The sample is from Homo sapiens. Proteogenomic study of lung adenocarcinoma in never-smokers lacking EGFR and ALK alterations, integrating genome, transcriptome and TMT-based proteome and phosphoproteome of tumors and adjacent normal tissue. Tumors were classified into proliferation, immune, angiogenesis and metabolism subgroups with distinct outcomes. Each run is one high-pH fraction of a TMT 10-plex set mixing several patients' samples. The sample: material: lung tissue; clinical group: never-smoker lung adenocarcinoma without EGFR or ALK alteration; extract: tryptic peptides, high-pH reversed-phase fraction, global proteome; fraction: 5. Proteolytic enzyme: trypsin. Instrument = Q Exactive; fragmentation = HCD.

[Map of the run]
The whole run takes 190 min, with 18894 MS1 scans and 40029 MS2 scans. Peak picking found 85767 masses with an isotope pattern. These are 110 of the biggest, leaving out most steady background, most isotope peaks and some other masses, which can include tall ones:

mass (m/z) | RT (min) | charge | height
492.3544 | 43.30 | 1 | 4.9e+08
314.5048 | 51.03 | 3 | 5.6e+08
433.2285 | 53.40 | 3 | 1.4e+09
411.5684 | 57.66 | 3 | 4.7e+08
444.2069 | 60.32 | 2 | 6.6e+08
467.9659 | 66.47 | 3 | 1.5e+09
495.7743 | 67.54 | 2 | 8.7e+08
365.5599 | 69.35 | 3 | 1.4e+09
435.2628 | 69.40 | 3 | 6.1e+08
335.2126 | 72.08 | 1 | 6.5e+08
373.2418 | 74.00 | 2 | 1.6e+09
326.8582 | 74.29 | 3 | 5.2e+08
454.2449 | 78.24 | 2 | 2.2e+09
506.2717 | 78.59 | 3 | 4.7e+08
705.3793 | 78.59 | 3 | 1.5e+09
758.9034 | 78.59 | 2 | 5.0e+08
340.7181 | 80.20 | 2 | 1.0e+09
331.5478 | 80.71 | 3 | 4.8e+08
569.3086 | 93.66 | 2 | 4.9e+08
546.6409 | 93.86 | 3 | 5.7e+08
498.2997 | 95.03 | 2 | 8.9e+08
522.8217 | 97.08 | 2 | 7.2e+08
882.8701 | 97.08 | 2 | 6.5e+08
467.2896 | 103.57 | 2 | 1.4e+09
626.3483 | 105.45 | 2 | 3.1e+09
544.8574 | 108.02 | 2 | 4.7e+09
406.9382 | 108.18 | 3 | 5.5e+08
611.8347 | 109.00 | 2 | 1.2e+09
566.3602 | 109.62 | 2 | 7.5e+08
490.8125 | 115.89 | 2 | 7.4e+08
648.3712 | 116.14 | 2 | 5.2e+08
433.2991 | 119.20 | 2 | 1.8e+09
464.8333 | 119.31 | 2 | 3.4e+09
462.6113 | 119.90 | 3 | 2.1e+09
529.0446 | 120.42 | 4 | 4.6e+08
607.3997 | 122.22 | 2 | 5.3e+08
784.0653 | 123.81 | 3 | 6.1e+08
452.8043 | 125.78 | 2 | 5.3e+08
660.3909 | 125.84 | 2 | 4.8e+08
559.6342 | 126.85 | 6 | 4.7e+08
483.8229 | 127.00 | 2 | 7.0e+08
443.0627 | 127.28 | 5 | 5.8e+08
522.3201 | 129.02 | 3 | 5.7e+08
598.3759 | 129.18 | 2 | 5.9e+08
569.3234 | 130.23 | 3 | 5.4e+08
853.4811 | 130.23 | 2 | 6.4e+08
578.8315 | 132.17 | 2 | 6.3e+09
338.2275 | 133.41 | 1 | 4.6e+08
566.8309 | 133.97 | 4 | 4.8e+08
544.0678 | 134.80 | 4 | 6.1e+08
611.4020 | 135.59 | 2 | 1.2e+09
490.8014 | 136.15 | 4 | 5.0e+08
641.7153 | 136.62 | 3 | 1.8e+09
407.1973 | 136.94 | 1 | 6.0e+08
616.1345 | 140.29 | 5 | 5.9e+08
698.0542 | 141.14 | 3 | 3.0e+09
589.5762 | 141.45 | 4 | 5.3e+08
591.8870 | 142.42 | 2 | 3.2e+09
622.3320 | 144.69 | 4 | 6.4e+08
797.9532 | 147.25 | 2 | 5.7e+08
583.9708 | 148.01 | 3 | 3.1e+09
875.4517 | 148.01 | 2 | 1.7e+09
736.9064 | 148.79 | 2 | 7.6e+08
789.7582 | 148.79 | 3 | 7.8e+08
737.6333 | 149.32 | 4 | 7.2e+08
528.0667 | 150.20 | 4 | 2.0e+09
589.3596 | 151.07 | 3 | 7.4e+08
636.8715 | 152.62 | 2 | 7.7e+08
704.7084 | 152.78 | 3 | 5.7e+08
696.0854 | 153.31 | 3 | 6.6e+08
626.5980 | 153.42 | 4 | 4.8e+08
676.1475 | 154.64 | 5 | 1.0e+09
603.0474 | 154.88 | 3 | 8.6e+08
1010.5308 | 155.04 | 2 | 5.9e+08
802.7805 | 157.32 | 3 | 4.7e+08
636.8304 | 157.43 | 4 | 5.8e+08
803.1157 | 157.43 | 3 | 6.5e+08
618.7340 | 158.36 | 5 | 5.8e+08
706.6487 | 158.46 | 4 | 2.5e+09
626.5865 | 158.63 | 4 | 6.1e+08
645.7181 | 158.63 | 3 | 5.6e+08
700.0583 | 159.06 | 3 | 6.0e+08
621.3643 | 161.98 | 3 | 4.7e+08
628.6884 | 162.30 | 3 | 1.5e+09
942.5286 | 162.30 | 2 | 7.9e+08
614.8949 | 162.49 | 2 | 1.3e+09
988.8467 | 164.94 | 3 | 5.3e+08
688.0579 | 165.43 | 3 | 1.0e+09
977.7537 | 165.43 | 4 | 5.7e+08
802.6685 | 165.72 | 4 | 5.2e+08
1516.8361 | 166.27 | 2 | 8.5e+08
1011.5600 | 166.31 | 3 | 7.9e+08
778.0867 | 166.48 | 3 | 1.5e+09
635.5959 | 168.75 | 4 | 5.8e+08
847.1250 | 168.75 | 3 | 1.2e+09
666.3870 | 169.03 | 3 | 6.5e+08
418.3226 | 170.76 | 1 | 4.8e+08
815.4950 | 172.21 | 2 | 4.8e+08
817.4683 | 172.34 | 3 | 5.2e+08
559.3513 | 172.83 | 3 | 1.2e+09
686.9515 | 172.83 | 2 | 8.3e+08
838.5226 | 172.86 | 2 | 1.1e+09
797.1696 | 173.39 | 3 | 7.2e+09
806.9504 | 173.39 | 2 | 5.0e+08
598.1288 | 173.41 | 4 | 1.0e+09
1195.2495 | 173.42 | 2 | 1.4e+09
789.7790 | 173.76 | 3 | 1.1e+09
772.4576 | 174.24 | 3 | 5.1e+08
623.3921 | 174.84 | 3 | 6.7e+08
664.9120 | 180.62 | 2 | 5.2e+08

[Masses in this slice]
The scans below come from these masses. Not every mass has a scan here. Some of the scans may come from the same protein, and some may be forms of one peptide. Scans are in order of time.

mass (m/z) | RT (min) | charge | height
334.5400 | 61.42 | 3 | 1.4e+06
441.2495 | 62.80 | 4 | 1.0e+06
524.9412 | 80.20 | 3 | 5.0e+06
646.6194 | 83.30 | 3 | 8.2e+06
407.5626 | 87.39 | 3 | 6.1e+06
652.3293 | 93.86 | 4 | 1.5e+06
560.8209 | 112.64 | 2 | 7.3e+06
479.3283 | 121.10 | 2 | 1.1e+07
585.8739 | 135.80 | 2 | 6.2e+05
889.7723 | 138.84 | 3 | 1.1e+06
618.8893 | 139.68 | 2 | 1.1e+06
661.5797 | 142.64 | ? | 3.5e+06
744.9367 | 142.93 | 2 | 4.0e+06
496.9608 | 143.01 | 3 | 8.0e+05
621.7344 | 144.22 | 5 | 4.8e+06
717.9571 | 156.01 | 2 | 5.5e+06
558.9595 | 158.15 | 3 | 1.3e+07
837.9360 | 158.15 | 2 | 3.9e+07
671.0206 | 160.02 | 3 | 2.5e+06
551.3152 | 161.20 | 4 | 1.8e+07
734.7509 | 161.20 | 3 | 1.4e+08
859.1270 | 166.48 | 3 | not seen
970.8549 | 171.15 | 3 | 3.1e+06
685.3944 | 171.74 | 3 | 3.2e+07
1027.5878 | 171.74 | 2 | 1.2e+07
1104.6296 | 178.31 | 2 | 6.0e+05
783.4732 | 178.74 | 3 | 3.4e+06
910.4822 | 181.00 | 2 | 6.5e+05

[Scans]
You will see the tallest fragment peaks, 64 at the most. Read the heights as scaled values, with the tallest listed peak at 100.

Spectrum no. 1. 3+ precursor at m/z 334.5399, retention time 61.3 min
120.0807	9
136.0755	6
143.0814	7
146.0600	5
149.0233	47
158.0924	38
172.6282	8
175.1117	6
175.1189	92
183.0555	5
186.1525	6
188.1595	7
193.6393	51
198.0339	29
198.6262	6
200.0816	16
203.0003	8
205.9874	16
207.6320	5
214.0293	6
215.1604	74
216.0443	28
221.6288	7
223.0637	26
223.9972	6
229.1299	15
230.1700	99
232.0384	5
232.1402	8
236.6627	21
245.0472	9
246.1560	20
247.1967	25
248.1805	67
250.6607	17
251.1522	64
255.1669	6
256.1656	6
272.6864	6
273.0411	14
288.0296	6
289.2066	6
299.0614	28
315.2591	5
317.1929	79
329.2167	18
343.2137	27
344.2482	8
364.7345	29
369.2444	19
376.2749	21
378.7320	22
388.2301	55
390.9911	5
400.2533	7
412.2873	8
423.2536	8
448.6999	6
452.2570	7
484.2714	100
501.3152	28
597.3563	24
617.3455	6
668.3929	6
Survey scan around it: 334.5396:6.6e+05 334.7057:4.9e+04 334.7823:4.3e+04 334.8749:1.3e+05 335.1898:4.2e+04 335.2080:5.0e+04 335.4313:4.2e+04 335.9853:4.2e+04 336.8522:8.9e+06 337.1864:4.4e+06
Peak annotations: y1 +R (175.1189), y2 +A (246.1560), y3 +A (317.1929), y4 +A (388.2301), y5 +L (501.3152), b1(2+) +[TMT6plex]-R (193.6393), b2(2+) +D (251.1522), b4(2+) +LA (343.2137), b5(2+) +A (378.7320), y1-17 (158.0924), y2-17 (229.1299), b2-17 (484.2714), b3-17 (597.3563), b4-17 (668.3929), int AA (143.0814), int LAA (256.1656), tag ion (230.1700)
Assignment: [TMT6plex]-RDLAAAR
Estimated confidence: 0.99

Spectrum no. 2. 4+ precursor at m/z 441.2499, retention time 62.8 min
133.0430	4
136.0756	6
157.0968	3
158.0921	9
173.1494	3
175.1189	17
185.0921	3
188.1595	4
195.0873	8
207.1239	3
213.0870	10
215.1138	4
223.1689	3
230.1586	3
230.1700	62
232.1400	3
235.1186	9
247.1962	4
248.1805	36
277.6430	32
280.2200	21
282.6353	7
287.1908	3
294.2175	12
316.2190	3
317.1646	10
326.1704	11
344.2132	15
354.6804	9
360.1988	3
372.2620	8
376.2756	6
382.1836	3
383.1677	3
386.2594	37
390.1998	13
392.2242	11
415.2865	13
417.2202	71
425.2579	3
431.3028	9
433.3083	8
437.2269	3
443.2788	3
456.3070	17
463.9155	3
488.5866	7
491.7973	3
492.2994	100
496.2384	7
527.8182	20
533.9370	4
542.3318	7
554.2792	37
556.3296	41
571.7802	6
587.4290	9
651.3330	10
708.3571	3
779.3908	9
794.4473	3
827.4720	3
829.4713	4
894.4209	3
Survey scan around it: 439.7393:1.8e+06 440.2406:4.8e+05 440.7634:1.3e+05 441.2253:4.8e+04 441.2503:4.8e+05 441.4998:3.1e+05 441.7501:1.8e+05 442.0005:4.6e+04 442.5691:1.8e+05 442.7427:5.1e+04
Peak annotations: y1 +R (175.1189), y2 +G (232.1400), y3 +Q (360.1988), y4 +G (417.2202), y5 +H (554.2792), y5(2+) (277.6430), y6 +P (651.3330), y6(2+) (326.1704), y7 +G (708.3571), y7(2+) (354.6804), y8 +A (779.3908), y8(2+) (390.1998), y9 +D (894.4209), y10(2+) +P (496.2384), b1 +[TMT6plex]-K[TMT6plex] (587.4290), b1(2+) (294.2175), b3(2+) +PS (386.2594), b5(2+) +PD (492.2994), b6(2+) +A (527.8182), b7(2+) +G (556.3296), y1-17 (158.0921), y2-17 (215.1138), int PS-28 (157.0968), int PS (185.0921), int HG (195.0873), int PH-28 (207.1239), int PD (213.0870), int PH (235.1186), tag ion (230.1700)
Assignment: [TMT6plex]-K[TMT6plex]PSPDAGPHGQGR
Estimated confidence: 0.99

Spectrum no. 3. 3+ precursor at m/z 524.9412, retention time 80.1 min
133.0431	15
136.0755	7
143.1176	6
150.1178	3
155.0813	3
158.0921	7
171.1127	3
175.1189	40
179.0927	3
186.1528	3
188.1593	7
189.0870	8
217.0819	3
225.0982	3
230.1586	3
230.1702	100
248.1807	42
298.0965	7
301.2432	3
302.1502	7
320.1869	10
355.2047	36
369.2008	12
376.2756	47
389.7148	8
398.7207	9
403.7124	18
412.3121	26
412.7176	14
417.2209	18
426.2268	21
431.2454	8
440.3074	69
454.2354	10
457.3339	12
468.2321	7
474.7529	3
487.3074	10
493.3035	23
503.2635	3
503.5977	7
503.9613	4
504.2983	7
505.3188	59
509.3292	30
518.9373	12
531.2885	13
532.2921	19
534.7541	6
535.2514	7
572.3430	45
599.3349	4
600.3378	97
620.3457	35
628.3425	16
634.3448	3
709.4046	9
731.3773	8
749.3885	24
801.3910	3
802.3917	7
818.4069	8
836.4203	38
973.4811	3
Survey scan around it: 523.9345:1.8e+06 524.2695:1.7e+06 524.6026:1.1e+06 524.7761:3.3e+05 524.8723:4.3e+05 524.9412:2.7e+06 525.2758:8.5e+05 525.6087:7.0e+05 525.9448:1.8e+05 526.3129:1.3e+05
Peak annotations: y1 +K[TMT6plex] (376.2756), y2 +E (505.3188), y3 +D (620.3457), y4 +E (749.3885), y5 +S (836.4203), y6 +H (973.4811), b2 +[TMT6plex]-PL (440.3074), b3 +C[Carbamidomethyl] (600.3378), b4(2+) +H (369.2008), b5(2+) +S (412.7176), b7(2+) +ED (534.7541), y2-18 (487.3074), y4-18 (731.3773), y5-18 (818.4069), b5-18(2+) (403.7124), b6-18(2+) (468.2321), a2 (412.3121), a3 (572.3430), parent-18(3+) (518.9373), int SE-28 (189.0870), int SE (217.0819), int HS (225.0982), int C[Carbamidomethyl]H (298.0965), imm. C(cam) (133.0431), tag ion (230.1702), b7(2+) M+1 (535.2514)
Assignment: [TMT6plex]-PLC[Carbamidomethyl]HSEDEK[TMT6plex]
Estimated confidence: 0.99

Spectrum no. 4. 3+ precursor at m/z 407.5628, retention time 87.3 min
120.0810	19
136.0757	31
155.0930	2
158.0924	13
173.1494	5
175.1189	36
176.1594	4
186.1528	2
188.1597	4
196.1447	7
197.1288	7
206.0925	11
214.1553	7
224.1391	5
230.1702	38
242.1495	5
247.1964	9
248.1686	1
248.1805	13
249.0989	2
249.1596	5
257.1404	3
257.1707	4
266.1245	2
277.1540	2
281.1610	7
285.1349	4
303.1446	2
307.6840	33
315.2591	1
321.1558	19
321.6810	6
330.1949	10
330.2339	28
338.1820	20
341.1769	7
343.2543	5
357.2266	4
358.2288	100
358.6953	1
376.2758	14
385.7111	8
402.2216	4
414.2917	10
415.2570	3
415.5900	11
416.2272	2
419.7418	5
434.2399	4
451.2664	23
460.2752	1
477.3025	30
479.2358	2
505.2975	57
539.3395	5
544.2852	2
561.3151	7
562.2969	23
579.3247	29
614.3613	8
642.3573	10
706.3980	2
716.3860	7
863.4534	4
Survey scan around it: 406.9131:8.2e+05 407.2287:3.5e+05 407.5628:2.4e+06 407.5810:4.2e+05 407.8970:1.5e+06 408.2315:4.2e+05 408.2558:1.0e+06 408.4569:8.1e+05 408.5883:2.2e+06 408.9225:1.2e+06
Peak annotations: y1 +R (175.1189), y2 +Y (338.1820), y3 +L (451.2664), y4 +Q (579.3247), y5 +H (716.3860), y5(2+) (358.6953), y6 +F (863.4534), b1 +[TMT6plex]-Q (358.2288), b2 +F (505.2975), b3 +H (642.3573), b3(2+) (321.6810), b4(2+) +Q (385.7111), y1-17 (158.0924), y2-17 (321.1558), y3-17 (434.2399), y4-18 (561.3151), y4-17 (562.2969), a1 (330.2339), a2 (477.3025), a3 (614.3613), int QL-28 (214.1553), int QL (242.1495), int LY-28 (249.1596), int FH-28 (257.1404), int HQ (266.1245), int LY (277.1540), int FH (285.1349), imm. F (120.0810), imm. Y (136.0757), tag ion (230.1702)
Assignment: [TMT6plex]-QFHQLYR
Estimated confidence: 0.99

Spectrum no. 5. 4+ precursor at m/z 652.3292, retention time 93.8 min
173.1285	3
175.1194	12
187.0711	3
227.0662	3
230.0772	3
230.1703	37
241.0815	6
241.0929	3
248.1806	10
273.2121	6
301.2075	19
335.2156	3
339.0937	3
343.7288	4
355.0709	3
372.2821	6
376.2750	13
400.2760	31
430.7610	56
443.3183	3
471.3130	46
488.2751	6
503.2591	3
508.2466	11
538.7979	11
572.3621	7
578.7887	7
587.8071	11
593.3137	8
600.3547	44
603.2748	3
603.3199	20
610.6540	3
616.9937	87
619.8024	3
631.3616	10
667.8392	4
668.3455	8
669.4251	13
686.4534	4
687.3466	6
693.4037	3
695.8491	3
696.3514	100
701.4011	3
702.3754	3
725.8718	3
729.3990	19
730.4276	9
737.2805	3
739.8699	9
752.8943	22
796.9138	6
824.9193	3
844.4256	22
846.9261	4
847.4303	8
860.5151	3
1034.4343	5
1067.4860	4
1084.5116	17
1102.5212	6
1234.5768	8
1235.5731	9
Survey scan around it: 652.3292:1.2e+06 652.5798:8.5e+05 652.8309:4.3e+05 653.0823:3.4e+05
Peak annotations: y1 +K[TMT6plex] (376.2750), y4 +PGR (686.4534), y4(2+) (343.7288), y6 +SS (860.5151), y6(2+) (430.7610), y7(2+) +D (488.2751), y8(2+) +T (538.7979), y9(2+) +E (603.3199), y10(2+) +E (667.8392), y11(2+) +G (696.3514), y12(2+) +I (752.8943), y14(2+) +GS (824.9193), b1 +[TMT6plex]-A (301.2075), b2 +V (400.2760), b3 +A (471.3130), b4 +E (600.3547), b5 +E (729.3990), b6 +D (844.4256), b9 +NGS (1102.5212), y4-17 (669.4251), y4-17(2+) (335.2156), y11-18(2+) (687.3466), b9-18 (1084.5116), a1 (273.2121), a2 (372.2821), a3 (443.3183), a4 (572.3621), a5 (701.4011), int GE (187.0711), int DN (230.0772), tag ion (230.1703)
Assignment: [TMT6plex]-AVAEEDNGSIGEETDSSPGRK[TMT6plex]
Estimated confidence: 0.99

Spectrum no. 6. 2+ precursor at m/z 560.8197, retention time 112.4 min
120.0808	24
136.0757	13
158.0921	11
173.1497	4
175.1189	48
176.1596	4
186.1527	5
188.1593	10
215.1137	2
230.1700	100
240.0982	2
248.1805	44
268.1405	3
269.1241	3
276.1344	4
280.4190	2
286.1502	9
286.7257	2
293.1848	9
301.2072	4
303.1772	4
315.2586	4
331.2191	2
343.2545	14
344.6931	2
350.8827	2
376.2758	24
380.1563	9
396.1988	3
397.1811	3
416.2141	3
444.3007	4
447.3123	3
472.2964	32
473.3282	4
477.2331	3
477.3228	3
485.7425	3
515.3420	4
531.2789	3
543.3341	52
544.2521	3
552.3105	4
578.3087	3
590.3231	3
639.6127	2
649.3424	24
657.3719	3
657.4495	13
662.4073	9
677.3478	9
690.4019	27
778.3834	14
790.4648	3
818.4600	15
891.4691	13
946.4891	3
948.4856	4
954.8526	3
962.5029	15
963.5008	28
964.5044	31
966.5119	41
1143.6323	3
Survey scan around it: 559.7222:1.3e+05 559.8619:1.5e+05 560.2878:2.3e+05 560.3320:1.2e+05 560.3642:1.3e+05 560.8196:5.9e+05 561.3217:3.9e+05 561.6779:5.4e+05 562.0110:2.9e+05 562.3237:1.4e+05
Peak annotations: y1 +R (175.1189), y2 +Q (303.1772), y4 +FQ (578.3087), y5 +A (649.3424), y6 +E (778.3834), b1 +[TMT6plex]-L (343.2545), b2 +E (472.2964), b3 +A (543.3341), b4 +F (690.4019), b5 +Q (818.4600), y1-17 (158.0921), y2-17 (286.1502), a1 (315.2586), a2 (444.3007), a3 (515.3420), a4 (662.4073), a5 (790.4648), parent-17(2+) (552.3105), imm. F (120.0808), tag ion (230.1700)
Assignment: [TMT6plex]-LEAFQQR
Estimated confidence: 0.99

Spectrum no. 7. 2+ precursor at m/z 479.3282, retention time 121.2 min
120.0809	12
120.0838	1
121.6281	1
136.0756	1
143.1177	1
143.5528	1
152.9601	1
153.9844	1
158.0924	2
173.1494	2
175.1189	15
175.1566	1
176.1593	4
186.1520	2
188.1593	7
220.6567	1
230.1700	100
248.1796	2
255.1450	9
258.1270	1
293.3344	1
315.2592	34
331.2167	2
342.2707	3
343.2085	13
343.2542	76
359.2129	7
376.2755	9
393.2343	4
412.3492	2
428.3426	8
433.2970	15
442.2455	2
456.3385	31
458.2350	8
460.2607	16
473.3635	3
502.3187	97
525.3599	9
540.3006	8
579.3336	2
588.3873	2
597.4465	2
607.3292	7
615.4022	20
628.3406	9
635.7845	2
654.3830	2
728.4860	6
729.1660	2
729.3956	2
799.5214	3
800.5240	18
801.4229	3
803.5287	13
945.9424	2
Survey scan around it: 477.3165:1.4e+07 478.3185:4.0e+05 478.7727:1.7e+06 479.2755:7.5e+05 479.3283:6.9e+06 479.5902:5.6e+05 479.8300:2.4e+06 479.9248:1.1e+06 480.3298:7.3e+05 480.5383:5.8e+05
Peak annotations: no assignments
Assignment: not identified

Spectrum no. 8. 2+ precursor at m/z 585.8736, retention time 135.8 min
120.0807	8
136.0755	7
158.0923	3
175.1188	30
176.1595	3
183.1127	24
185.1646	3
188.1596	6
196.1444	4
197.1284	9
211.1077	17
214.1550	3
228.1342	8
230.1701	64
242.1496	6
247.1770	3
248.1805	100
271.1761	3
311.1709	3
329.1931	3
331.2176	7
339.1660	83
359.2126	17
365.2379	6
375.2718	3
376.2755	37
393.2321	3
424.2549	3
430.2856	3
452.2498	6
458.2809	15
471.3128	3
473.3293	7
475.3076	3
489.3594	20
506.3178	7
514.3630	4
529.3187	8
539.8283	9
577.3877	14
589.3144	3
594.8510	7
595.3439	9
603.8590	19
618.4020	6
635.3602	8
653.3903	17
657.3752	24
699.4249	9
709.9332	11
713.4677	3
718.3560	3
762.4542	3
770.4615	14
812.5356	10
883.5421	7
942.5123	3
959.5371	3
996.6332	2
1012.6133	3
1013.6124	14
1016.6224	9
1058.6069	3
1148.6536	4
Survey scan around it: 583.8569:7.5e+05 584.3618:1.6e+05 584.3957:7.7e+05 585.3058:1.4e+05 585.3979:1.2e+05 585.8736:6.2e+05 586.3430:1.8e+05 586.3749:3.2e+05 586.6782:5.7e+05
Peak annotations: y1 +R (175.1188), y6 (713.4677), y7 +V (812.5356), b1 +[TMT6plex]-E (359.2126), b2 +V (458.2809), b3 +A (529.3187), b4 +Q (657.3752), b5 +I (770.4615), b6 +L (883.5421), b7 +I (996.6332), y1-17 (158.0923), y2-17 (271.1761), a1 (331.2176), a2 (430.2856), tag ion (230.1701)
Assignment: [TMT6plex]-EVAQILIR
Estimated confidence: 0.99

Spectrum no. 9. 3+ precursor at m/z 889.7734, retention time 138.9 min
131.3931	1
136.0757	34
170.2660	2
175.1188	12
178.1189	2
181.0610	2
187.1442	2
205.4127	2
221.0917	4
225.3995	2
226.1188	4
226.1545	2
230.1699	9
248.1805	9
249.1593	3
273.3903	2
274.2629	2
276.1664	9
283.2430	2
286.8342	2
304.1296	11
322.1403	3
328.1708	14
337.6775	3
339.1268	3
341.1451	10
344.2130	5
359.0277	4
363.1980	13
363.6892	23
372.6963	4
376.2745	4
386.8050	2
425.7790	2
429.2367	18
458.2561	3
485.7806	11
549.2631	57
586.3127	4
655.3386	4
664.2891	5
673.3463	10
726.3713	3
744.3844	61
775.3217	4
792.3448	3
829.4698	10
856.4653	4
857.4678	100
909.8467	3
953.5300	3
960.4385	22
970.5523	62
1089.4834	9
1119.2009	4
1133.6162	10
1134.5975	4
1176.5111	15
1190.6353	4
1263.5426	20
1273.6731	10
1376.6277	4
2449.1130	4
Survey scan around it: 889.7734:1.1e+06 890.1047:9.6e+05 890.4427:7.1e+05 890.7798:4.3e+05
Peak annotations: y1 +R (175.1188), y2 +T (276.1664), y3 +S (363.1980), y5 +GE (549.2631), y6 +D (664.2891), y7 +Q (792.3448), y9 +AP (960.4385), y10 +E (1089.4834), y11 +S (1176.5111), y12 +S (1263.5426), y13 +L (1376.6277), b1 +[TMT6plex]-N (344.2130), b2 +N (458.2561), b3 +Q (586.3127), b4 +S (673.3463), b5 +A (744.3844), b6 +L (857.4678), b7 +L (970.5523), b8 +Y (1133.6162), b9 +G (1190.6353), y7-17 (775.3217), b4-18 (655.3386), b5-18 (726.3713), b7-17 (953.5300), b10-18 (1273.6731), a6 (829.4698), int YG (221.0917), int PQ (226.1188), int YGT-18 (304.1296), int YGT (322.1403), int PQD (341.1451), imm. Y (136.0757), tag ion (230.1699)
Assignment: [TMT6plex]-NNQSALLYGTLSSEAPQDGESTR
Estimated confidence: 0.99

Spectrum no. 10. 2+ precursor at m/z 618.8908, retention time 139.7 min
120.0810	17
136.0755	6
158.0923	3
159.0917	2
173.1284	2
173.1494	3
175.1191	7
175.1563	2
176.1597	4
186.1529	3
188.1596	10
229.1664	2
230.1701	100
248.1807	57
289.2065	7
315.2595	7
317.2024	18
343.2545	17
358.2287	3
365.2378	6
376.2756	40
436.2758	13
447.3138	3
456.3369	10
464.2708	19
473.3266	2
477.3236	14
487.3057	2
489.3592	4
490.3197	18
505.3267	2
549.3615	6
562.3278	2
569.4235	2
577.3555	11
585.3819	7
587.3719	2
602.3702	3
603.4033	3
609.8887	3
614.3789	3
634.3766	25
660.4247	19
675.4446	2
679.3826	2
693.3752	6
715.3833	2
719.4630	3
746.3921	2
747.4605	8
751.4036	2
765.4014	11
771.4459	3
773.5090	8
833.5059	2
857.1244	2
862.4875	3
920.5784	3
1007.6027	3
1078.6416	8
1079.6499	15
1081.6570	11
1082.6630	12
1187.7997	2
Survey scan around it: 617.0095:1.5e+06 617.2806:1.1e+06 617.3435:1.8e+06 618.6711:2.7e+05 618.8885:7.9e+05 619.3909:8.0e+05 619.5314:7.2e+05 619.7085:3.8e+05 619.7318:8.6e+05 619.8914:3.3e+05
Peak annotations: y1 +K[TMT6plex] (376.2756), y2 +N (490.3197), y3 +I (603.4033), y4 +G (660.4247), y5 +L (773.5090), y6 +F (920.5784), b1 +[TMT6plex]-S (317.2024), b2 +F (464.2708), b3 +L (577.3555), b4 +G (634.3766), b5 +I (747.4605), a1 (289.2065), a2 (436.2758), a3 (549.3615), a5 (719.4630), parent-18(2+) (609.8887), imm. F (120.0810), tag ion (230.1701)
Assignment: [TMT6plex]-SFLGINK[TMT6plex]
Estimated confidence: 0.99

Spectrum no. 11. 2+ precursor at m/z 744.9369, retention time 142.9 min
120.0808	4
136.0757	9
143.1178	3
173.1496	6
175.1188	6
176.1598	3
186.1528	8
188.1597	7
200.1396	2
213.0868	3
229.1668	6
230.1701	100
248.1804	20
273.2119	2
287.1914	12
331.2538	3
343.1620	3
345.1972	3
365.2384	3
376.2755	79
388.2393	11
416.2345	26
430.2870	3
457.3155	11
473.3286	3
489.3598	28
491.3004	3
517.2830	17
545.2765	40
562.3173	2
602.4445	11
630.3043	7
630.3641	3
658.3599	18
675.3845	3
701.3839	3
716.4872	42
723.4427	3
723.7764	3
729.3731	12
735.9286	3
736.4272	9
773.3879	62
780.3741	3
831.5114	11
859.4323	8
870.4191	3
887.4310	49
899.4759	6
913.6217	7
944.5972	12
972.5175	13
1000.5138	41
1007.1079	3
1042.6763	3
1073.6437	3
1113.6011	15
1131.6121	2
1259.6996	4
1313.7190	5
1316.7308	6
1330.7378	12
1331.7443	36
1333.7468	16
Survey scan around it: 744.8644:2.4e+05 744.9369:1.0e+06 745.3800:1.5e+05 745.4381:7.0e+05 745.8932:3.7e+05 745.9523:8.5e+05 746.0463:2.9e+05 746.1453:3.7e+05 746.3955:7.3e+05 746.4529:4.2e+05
Peak annotations: y1 +K[TMT6plex] (376.2755), y2 +I (489.3598), y3 +L (602.4445), y4 +N (716.4872), y5 +D (831.5114), y6 +L (944.5972), y7 +E (1073.6437), b1 +[TMT6plex]-G (287.1914), b2 +E (416.2345), b3 +E (545.2765), b4 +L (658.3599), b5 +D (773.3879), b6 +N (887.4310), b7 +L (1000.5138), b8 +I (1113.6011), a2 (388.2393), a3 (517.2830), a4 (630.3641), a6 (859.4323), a7 (972.5175), parent-18(2+) (735.9286), parent-17(2+) (736.4272), int LDN (343.1620), tag ion (230.1701)
Assignment: [TMT6plex]-GEELDNLIK[TMT6plex]
Estimated confidence: 0.99

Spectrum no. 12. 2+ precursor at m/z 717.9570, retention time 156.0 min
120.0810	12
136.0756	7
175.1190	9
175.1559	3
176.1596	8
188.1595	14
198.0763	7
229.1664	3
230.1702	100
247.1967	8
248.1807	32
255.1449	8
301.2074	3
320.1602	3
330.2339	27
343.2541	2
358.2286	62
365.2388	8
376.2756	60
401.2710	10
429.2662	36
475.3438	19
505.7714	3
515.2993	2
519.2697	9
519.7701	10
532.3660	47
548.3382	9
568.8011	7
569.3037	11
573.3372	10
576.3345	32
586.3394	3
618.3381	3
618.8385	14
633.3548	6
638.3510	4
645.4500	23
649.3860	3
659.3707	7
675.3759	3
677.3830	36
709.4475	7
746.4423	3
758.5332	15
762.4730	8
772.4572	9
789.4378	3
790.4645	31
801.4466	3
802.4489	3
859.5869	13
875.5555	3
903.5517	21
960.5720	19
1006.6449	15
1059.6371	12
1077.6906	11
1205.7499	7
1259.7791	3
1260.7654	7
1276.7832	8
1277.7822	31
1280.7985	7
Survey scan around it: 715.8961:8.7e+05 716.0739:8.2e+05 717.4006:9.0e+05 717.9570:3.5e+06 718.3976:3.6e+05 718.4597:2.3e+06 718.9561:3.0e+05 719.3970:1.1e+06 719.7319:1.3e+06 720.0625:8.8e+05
Peak annotations: y1 +K[TMT6plex] (376.2756), y2 +V (475.3438), y3 +G (532.3660), y4 +L (645.4500), y5 +L (758.5332), y6 +T (859.5869), y7 +F (1006.6449), y8 +A (1077.6906), b1 +[TMT6plex]-Q (358.2286), b2 +A (429.2662), b3 +F (576.3345), b4 +T (677.3830), b5 +L (790.4645), b6 +L (903.5517), b7 +G (960.5720), b8 +V (1059.6371), b4-18 (659.3707), b5-18 (772.4572), a1 (330.2339), a2 (401.2710), a3 (548.3382), a4 (649.3860), a5 (762.4730), a6 (875.5555), parent-17(2+) (709.4475), int AFT (320.1602), imm. F (120.0810), tag ion (230.1702)
Assignment: [TMT6plex]-QAFTLLGVK[TMT6plex]
Estimated confidence: 0.99

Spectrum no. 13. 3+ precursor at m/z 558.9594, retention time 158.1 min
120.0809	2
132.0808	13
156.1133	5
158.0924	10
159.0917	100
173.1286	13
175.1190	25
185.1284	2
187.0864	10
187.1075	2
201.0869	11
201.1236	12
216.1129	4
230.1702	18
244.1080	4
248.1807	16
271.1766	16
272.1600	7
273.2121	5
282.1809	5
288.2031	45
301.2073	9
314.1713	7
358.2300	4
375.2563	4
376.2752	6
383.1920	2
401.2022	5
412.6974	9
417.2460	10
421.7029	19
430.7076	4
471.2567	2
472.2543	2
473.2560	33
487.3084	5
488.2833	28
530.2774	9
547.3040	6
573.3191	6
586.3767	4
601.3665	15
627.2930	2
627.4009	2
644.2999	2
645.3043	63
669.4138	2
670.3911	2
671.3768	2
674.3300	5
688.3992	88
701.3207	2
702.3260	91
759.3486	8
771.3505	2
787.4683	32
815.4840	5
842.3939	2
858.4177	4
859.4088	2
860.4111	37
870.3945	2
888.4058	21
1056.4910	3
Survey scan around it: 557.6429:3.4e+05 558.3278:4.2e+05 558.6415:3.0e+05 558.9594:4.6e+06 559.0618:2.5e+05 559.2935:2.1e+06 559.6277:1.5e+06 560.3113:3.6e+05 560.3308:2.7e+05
Peak annotations: y1 +R (175.1190), y2 +L (288.2031), y3 +E (417.2460), y4 +A (488.2833), y5 +L (601.3665), y6 +S (688.3992), y7 +V (787.4683), b1 +[TMT6plex]-A (301.2073), b2 +G (358.2300), b3 +D (473.2560), b4 +G (530.2774), b5 +D (645.3043), b6 +G (702.3260), b7 +W (888.4058), y1-17 (158.0924), y2-17 (271.1766), y4-17 (471.2567), y6-18 (670.3911), y6-17 (671.3768), b5-18 (627.2930), b7-18 (870.3945), b9-18 (1056.4910), a1 (273.2121), a6 (674.3300), a7 (860.4111), int SL-28 (173.1286), int LA (185.1284), int VS (187.1075), int AE (201.0869), int SL (201.1236), int GW-28 (216.1129), int GW (244.1080), int SLA (272.1600), int LAE (314.1713), int SLAE (401.2022), imm. W (159.0917), tag ion (230.1702)
Assignment: [TMT6plex]-AGDGDGWVSLAELR
Estimated confidence: 0.99

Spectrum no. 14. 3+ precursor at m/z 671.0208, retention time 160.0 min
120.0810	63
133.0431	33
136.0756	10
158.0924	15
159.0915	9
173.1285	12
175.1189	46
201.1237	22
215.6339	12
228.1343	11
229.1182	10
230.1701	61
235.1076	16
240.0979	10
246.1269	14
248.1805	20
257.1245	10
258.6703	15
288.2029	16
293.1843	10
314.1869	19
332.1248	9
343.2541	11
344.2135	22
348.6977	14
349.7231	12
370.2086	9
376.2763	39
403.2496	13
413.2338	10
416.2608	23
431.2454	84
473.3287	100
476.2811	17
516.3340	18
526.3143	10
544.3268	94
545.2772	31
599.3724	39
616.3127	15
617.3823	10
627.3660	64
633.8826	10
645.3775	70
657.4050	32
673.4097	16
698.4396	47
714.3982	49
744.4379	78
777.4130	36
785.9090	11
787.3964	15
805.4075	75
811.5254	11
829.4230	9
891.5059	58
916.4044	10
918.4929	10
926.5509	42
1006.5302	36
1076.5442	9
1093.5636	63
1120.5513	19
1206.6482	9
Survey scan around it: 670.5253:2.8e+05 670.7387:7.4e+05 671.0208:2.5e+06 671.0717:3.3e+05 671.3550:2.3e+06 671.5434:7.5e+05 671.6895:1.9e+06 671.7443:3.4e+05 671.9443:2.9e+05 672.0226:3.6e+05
Peak annotations: y1 +R (175.1189), y2 +L (288.2029), y3 +Q (416.2608), y5 +LQ (657.4050), y6 +S (744.4379), y7 +F (891.5059), y8 +D (1006.5302), y9 +S (1093.5636), y10 +I (1206.6482), b1 +[TMT6plex]-N (344.2135), b2 +S (431.2454), b3 +L (544.3268), b4 +T (645.3775), b5 +C[Carbamidomethyl] (805.4075), b6 +I (918.4929), b8 +SD (1120.5513), y1-17 (158.0924), y9-17 (1076.5442), b2-18 (413.2338), b3-18 (526.3143), b4-18 (627.3660), b5-18 (787.3964), a2 (403.2496), a3 (516.3340), a4 (617.3823), a5 (777.4130), int SL-28 (173.1285), int SL (201.1237), int FS (235.1076), int QQ (257.1245), int LQQ (370.2086), imm. F (120.0810), imm. C(cam) (133.0431), tag ion (230.1701)
Assignment: [TMT6plex]-NSLTC[Carbamidomethyl]ISDFSLQQLR
Estimated confidence: 0.99

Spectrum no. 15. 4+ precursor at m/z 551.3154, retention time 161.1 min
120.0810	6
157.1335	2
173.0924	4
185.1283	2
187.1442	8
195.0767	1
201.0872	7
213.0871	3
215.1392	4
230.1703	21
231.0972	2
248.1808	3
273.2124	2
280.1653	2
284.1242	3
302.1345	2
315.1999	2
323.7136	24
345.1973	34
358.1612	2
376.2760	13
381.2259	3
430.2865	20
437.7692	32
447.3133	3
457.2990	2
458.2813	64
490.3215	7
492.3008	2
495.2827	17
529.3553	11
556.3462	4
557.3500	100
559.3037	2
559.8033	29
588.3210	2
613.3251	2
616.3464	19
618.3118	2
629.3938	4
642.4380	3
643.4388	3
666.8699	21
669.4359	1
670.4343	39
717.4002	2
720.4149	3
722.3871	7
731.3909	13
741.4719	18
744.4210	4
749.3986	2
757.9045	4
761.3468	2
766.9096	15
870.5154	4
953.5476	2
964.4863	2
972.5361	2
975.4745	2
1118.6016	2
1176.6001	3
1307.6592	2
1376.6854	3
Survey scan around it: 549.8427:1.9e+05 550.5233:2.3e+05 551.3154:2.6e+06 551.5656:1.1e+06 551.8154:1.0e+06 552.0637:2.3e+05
Peak annotations: y1 +K[TMT6plex] (376.2760), y2 +N (490.3215), y3(2+) +R (323.7136), y4(2+) +D (381.2259), y5(2+) +L (437.7692), y6(2+) +D (495.2827), y7 +E (1118.6016), y7(2+) (559.8033), y8(2+) +L (616.3464), y9(2+) +T (666.8699), y10(2+) +E (731.3909), y11(2+) +A (766.9096), b1 +[TMT6plex]-D (345.1973), b2 +I (458.2813), b3 +V (557.3500), b4 +I (670.4343), b5 +A (741.4719), b6 +E (870.5154), y3-17 (629.3938), y3-17(2+) (315.1999), y4-17 (744.4210), y6-17 (972.5361), y10-18(2+) (722.3871), y11-18(2+) (757.9045), b7-18 (953.5476), a2 (430.2865), a3 (529.3553), a4 (642.4380), int IA-28 (157.1335), int AE-28 (173.0924), int IA (185.1283), int TL-28 (187.1442), int AE (201.0872), int ET-18 (213.0871), int TL (215.1392), int ET (231.0972), int AET-18 (284.1242), int AET (302.1345), int LED (358.1612), tag ion (230.1703)
Assignment: [TMT6plex]-DIVIAETLEDLDRNK[TMT6plex]
Estimated confidence: 0.99

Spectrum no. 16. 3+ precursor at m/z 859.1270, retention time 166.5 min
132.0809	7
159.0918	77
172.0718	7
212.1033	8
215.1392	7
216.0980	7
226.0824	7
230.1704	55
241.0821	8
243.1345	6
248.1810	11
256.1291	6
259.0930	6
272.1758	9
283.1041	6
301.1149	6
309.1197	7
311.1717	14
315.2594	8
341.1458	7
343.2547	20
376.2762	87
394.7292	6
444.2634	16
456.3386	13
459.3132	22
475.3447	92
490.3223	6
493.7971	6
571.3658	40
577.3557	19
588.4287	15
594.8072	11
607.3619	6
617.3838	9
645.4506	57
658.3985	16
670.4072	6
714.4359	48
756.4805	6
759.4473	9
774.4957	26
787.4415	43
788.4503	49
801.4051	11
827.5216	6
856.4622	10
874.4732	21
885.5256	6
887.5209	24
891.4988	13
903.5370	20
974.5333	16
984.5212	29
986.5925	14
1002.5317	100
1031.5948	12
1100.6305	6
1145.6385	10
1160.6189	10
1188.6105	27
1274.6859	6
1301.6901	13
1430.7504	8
Peak annotations: y1 +K[TMT6plex] (376.2762), y2 +V (475.3447), y3 +I (588.4287), y4 +G (645.4506), y5 +E (774.4957), y6 +E (903.5370), y8 +GA (1031.5948), y9 +N (1145.6385), y10 +E (1274.6859), b1 +[TMT6plex]-L (343.2547), b2 +L (456.3386), b3 +D (571.3658), b4 +S (658.3985), b5 +E (787.4415), b6 +S (874.4732), b7 +Q (1002.5317), b8 +W (1188.6105), b9 +L (1301.6901), b10 +E (1430.7504), y5-18 (756.4805), y6-18 (885.5256), b6-18 (856.4622), b7-18 (984.5212), a1 (315.2594), a5 (759.4473), a7 (974.5333), a8 (1160.6189), int NG (172.0718), int LE-28 (215.1392), int SQ (216.0980), int EE-18 (241.0821), int LE (243.1345), int EE (259.0930), int ENG-18 (283.1041), int ENG (301.1149), imm. W (159.0918), tag ion (230.1704)
Assignment: [TMT6plex]-LLDSESQWLENGAEEGIVK[TMT6plex]
Estimated confidence: 0.99

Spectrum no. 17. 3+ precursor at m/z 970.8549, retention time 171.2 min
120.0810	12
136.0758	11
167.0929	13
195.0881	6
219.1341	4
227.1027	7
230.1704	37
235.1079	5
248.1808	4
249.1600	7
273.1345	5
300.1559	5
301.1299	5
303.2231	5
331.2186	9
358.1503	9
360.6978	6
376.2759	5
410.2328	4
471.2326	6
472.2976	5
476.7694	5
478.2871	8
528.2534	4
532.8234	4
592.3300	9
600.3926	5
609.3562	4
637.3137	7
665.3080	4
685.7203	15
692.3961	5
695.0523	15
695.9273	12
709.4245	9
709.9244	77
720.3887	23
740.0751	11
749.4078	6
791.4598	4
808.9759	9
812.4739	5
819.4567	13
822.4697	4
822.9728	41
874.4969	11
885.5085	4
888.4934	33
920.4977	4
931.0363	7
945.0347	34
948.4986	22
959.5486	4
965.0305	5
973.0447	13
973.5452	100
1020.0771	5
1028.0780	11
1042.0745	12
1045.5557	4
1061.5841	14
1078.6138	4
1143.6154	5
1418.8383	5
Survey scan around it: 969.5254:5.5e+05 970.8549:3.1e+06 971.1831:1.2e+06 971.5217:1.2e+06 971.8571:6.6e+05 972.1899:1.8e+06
Peak annotations: y2 +SI (219.1341), b1 +[TMT6plex]-T (331.2186), b2 +F (478.2871), b3 +N (592.3300), b4 +Q (720.3887), b5 +V (819.4567), b6 +E (948.4986), b7 +I (1061.5841), b8 +K[TMT6plex] (1418.8383), b8(2+) (709.9244), b10(2+) +PE (822.9728), b11(2+) +M (888.4934), b12(2+) +I (945.0347), b13(2+) +G (973.5452), b14(2+) +H (1042.0745), b13-17(2+) (965.0305), a1 (303.2231), a4 (692.3961), a5 (791.4598), int GH-28 (167.0929), int GH (195.0881), int PE (227.1027), int FS (235.1079), int HY-28 (273.1345), int LGE (300.1559), int HY (301.1299), int GHY (358.1503), int IGHY (471.2326), int EIK[TMT6plex] (600.3926), int PEMIGH (665.3080), imm. F (120.0810), imm. Y (136.0758), tag ion (230.1704)
Assignment: [TMT6plex]-TFNQVEIK[TMT6plex]PEMIGHYLGEFSI
Estimated confidence: 0.99

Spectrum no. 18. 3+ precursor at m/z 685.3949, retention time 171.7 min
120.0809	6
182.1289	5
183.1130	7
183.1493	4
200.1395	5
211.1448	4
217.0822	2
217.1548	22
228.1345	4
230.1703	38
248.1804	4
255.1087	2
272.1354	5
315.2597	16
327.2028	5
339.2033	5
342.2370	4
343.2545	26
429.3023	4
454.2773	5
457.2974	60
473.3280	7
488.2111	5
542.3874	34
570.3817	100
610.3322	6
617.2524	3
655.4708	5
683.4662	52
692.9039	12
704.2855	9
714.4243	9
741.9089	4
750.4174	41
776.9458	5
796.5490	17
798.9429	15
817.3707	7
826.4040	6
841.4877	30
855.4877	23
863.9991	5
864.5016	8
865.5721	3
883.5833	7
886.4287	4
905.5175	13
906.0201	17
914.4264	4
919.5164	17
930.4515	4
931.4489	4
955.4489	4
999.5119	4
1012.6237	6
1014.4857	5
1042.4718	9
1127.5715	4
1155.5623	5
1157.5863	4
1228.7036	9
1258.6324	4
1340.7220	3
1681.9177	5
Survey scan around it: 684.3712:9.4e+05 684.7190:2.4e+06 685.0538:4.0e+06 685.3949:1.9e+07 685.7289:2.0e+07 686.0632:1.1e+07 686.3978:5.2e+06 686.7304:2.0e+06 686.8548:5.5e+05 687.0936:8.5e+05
Peak annotations: y2 +VV (217.1548), y11 (1258.6324), b1 +[TMT6plex]-I (343.2545), b2 +N (457.2974), b3 +I (570.3817), b4 +I (683.4662), b5 +L (796.5490), b6 +S (883.5833), b7 +E (1012.6237), b9 +TD (1228.7036), b10(2+) +R (692.9039), b11(2+) +D (750.4174), b12(2+) +P (798.9429), b13(2+) +L (855.4877), b14(2+) +Q (919.5164), y3-18 (327.2028), b6-18 (865.5721), b11-17(2+) (741.9089), a1 (315.2597), a2 (429.3023), a3 (542.3874), a4 (655.4708), int PL-28 (183.1493), int NI-28 (200.1395), int PL (211.1448), int SE (217.0822), int NI (228.1345), int DR (272.1354), int PLQ (339.2033), int TDRD (488.2111), tag ion (230.1703)
Assignment: [TMT6plex]-INIILSETDRDPLQVV
Estimated confidence: 0.99

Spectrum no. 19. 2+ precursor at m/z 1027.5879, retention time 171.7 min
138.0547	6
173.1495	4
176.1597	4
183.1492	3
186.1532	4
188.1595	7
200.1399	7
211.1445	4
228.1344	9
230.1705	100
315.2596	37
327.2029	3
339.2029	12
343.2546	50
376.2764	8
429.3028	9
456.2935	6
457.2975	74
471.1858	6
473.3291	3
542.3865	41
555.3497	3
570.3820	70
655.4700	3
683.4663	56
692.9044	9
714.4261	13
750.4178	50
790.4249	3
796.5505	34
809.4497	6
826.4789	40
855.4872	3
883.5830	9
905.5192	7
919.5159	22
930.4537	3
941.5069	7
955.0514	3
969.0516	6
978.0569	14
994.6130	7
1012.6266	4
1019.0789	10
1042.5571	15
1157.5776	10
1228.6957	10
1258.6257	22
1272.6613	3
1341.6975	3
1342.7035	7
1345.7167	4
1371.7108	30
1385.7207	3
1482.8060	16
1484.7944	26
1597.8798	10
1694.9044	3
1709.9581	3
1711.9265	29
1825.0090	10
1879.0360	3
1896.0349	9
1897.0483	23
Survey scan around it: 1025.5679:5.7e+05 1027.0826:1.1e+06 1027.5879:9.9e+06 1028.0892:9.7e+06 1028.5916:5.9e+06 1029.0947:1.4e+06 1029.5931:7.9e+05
Same neutral mass as scan 18, at another charge and at about the same time. Shared peaks include scan 18's b6, b7, b9, b10(2+), b11(2+), b13(2+), b14(2+) and y11.
Peak annotations: y5 (555.3497), y7 +RD (826.4789), y8 +D (941.5069), y9 +T (1042.5571), y11 +SE (1258.6257), y12 +L (1371.7108), y13 +I (1484.7944), y14 +I (1597.8798), y15 +N (1711.9265), b1 +[TMT6plex]-I (343.2546), b2 +N (457.2975), b3 +I (570.3820), b4 +I (683.4663), b5 +L (796.5505), b6 +S (883.5830), b7 +E (1012.6266), b9 +TD (1228.6957), b10(2+) +R (692.9044), b11(2+) +D (750.4178), b13 +PL (1709.9581), b13(2+) (855.4872), b14(2+) +Q (919.5159), b15(2+) +V (969.0516), y3-18 (327.2029), y7-17 (809.4497), y15-17 (1694.9044), b7-18 (994.6130), b11-17 (1482.8060), b12-17(2+) (790.4249), a1 (315.2596), a2 (429.3028), a3 (542.3865), a4 (655.4700), parent-17(2+) (1019.0789), int PL-28 (183.1492), int NI-28 (200.1399), int PL (211.1445), int NI (228.1344), int PLQ (339.2029), tag ion (230.1705)
Assignment: [TMT6plex]-INIILSETDRDPLQVV
Estimated confidence: 0.99

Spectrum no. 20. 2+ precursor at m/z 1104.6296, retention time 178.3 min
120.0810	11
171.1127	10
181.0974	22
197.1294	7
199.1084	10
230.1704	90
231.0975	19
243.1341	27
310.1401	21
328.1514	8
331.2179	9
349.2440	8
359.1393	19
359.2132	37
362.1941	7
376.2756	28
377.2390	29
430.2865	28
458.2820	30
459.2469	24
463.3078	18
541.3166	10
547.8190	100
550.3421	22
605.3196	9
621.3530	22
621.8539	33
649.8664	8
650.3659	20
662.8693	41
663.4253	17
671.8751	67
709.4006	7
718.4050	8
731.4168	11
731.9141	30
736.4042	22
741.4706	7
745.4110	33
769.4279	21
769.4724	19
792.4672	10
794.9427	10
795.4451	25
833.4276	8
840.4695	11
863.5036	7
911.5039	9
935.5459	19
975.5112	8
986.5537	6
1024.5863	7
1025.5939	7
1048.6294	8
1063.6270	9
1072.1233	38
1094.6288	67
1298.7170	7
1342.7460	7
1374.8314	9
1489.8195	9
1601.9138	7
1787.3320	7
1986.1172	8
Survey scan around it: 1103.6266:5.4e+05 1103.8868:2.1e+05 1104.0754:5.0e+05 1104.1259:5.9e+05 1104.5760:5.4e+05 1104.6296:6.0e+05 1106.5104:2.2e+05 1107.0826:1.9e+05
Peak annotations: y1 +K[TMT6plex] (376.2756), y2 +S (463.3078), y3 +S (550.3421), y4 +I (663.4253), y5 +E (792.4672), y6 +A (863.5036), b1 +[TMT6plex]-E (359.2132), b2 +V (458.2820), b3 +M[Oxidation] (605.3196), b4 +L (718.4050), b5 +D (833.4276), b7 +AA (975.5112), b3-64 (541.3166), b5-64 (769.4279), b6-64 (840.4695), b7-64 (911.5039), b8-64 (1024.5863), a1 (331.2179), a2 (430.2865), parent-18(2+) (1094.6288), tag ion (230.1704), b8-64 M+1 (1025.5939)
Assignment: [TMT6plex]-EVM[Oxidation]LDAALALAAEISSK[TMT6plex] as its M+2 isotope
Estimated confidence: 0.99

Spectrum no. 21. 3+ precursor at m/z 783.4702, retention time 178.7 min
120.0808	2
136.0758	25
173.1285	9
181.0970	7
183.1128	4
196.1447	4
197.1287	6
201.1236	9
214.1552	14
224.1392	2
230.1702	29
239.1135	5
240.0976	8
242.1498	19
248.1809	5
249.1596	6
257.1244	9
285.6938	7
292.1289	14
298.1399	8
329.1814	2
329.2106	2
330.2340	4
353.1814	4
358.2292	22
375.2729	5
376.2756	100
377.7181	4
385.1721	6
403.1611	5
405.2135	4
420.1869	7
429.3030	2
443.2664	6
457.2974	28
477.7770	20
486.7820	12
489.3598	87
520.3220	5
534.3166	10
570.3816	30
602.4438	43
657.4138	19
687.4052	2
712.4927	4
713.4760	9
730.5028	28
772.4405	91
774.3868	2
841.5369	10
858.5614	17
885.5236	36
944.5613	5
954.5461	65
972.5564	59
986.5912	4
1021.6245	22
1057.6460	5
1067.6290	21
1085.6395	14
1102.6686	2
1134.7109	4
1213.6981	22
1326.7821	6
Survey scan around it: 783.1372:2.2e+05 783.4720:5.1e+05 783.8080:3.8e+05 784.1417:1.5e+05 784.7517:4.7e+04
Peak annotations: y1 +K[TMT6plex] (376.2756), y2 +I (489.3598), y3 +L (602.4438), y4 +Q (730.5028), y5 +Q (858.5614), y6 +Y (1021.6245), y7 +I (1134.7109), b1 +[TMT6plex]-Q (358.2292), b2 +V (457.2974), b3 +L (570.3816), b4 +S (657.4138), b5 +D (772.4405), b6 +L (885.5236), b7 +S (972.5564), b8 +I (1085.6395), b9 +Q (1213.6981), b10 +I (1326.7821), y4-18 (712.4927), y4-17 (713.4760), y5-17 (841.5369), y15-18(2+) (986.5912), b7-18 (954.5461), b8-18 (1067.6290), a1 (330.2340), a2 (429.3030), a7 (944.5613), a8 (1057.6460), int LS-28 (173.1285), int LS-18 (183.1128), int LS (201.1236), int IQ-28 (214.1552), int IQ (242.1498), int QQ (257.1244), int YQ (292.1289), int SIQ (329.1814), int QIY (405.2135), int YQQ (420.1869), imm. Y (136.0758), tag ion (230.1702)
Assignment: [TMT6plex]-QVLSDLSIQIYQQLIK[TMT6plex] as its M+1 isotope
Estimated confidence: 0.99

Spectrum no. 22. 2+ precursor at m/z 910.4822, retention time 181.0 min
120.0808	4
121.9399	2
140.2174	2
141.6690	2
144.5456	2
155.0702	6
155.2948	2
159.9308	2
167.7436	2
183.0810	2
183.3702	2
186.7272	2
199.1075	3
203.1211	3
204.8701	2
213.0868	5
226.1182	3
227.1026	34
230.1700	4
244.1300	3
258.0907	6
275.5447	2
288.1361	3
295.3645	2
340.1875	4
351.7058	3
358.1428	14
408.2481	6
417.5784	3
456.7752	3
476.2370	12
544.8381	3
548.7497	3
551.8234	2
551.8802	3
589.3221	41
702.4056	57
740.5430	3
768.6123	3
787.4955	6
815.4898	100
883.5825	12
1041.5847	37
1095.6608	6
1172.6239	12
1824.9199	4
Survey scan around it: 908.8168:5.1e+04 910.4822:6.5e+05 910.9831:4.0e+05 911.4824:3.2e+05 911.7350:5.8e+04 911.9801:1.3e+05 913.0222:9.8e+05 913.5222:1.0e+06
Peak annotations: b2 +[TMT6plex]-DM (476.2370), b3 +I (589.3221), b4 +I (702.4056), b5 +L (815.4898), b7 +PE (1041.5847), b8 +M (1172.6239), a5 (787.4955), int PE-28 (199.1075), int VGS-18 (226.1182), int PE (227.1026), int VGS (244.1300), int MVG (288.1361), int LPE (340.1875), int PEM (358.1428), tag ion (230.1700)
Assignment: [TMT6plex]-DMIILPEMVGSMVGV
Estimated confidence: 0.90

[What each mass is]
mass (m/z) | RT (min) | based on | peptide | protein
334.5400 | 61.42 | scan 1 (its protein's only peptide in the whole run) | [TMT6plex]-RDLAAAR | Immunoglobulin alpha-2 heavy chain (P0DOX2) (or a close relative) (rests on one peptide)
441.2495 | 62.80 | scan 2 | [TMT6plex]-K[TMT6plex]PSPDAGPHGQGR | RCN3
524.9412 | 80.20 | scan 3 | [TMT6plex]-PLC[Carbamidomethyl]HSEDEK[TMT6plex] | STIM1
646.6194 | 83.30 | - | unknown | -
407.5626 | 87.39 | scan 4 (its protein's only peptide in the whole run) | [TMT6plex]-QFHQLYR | IFT27 (rests on one peptide)
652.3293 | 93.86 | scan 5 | [TMT6plex]-AVAEEDNGSIGEETDSSPGRK[TMT6plex] | STIM1
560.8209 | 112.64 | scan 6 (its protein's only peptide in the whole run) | [TMT6plex]-LEAFQQR | DOCK4 (or a close relative) (rests on one peptide)
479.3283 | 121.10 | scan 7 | unknown | -
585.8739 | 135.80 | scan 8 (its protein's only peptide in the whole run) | [TMT6plex]-EVAQILIR | MIB2 (rests on one peptide)
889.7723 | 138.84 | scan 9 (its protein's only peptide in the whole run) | [TMT6plex]-NNQSALLYGTLSSEAPQDGESTR | NDUFAF1 (rests on one peptide)
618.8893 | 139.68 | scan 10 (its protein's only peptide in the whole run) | [TMT6plex]-SFLGINK[TMT6plex] | PIK3CG (rests on one peptide)
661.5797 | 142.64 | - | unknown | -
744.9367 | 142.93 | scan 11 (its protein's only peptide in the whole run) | [TMT6plex]-GEELDNLIK[TMT6plex] | SCEL (rests on one peptide)
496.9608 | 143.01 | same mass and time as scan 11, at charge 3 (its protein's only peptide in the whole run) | [TMT6plex]-GEELDNLIK[TMT6plex] | SCEL (rests on one peptide)
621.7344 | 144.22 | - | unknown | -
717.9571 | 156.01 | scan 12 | [TMT6plex]-QAFTLLGVK[TMT6plex] | MYO5B
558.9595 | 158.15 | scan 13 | [TMT6plex]-AGDGDGWVSLAELR | RCN3
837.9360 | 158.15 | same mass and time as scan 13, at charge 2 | [TMT6plex]-AGDGDGWVSLAELR | RCN3
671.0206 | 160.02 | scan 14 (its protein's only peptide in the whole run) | [TMT6plex]-NSLTC[Carbamidomethyl]ISDFSLQQLR | LRRC32 (rests on one peptide)
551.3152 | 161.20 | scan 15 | [TMT6plex]-DIVIAETLEDLDRNK[TMT6plex] | RCN3
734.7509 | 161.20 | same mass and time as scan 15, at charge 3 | [TMT6plex]-DIVIAETLEDLDRNK[TMT6plex] | RCN3
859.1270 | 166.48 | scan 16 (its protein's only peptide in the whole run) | [TMT6plex]-LLDSESQWLENGAEEGIVK[TMT6plex] | ZDHHC20 (rests on one peptide)
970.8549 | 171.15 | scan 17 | [TMT6plex]-TFNQVEIK[TMT6plex]PEMIGHYLGEFSI | RPS15
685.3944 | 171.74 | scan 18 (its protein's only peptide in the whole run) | [TMT6plex]-INIILSETDRDPLQVV | NIF3L1 (rests on one peptide)
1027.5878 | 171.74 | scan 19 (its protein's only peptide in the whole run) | [TMT6plex]-INIILSETDRDPLQVV | NIF3L1 (rests on one peptide)
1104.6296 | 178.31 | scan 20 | [TMT6plex]-EVM[Oxidation]LDAALALAAEISSK[TMT6plex] as its M+2 isotope | ECH1
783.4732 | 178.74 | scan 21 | [TMT6plex]-QVLSDLSIQIYQQLIK[TMT6plex] as its M+1 isotope | MYO5B
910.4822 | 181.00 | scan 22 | [TMT6plex]-DMIILPEMVGSMVGV | RPS15

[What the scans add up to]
- Scans 2, 13 and 15: 3 peptides of Reticulocalbin-3 (RCN3, Q96D15). These scans cover residues 21-33, 90-103 and 202-216 of its 328 residues.
- Scans 3 and 5: 2 peptides of Stromal interaction molecule 1 (STIM1, Q13586). These scans cover residues 54-62 and 652-672 of its 685 residues.
- Scans 12 and 21: 2 peptides of Unconventional myosin-Vb (MYO5B, Q9ULV0). These scans cover residues 310-318 and 1592-1607 of its 1848 residues.
- Scans 17 and 22: 2 peptides of Small ribosomal subunit protein uS19 (RPS15, P62841). These scans cover residues 82-96 and 101-121 of its 145 residues.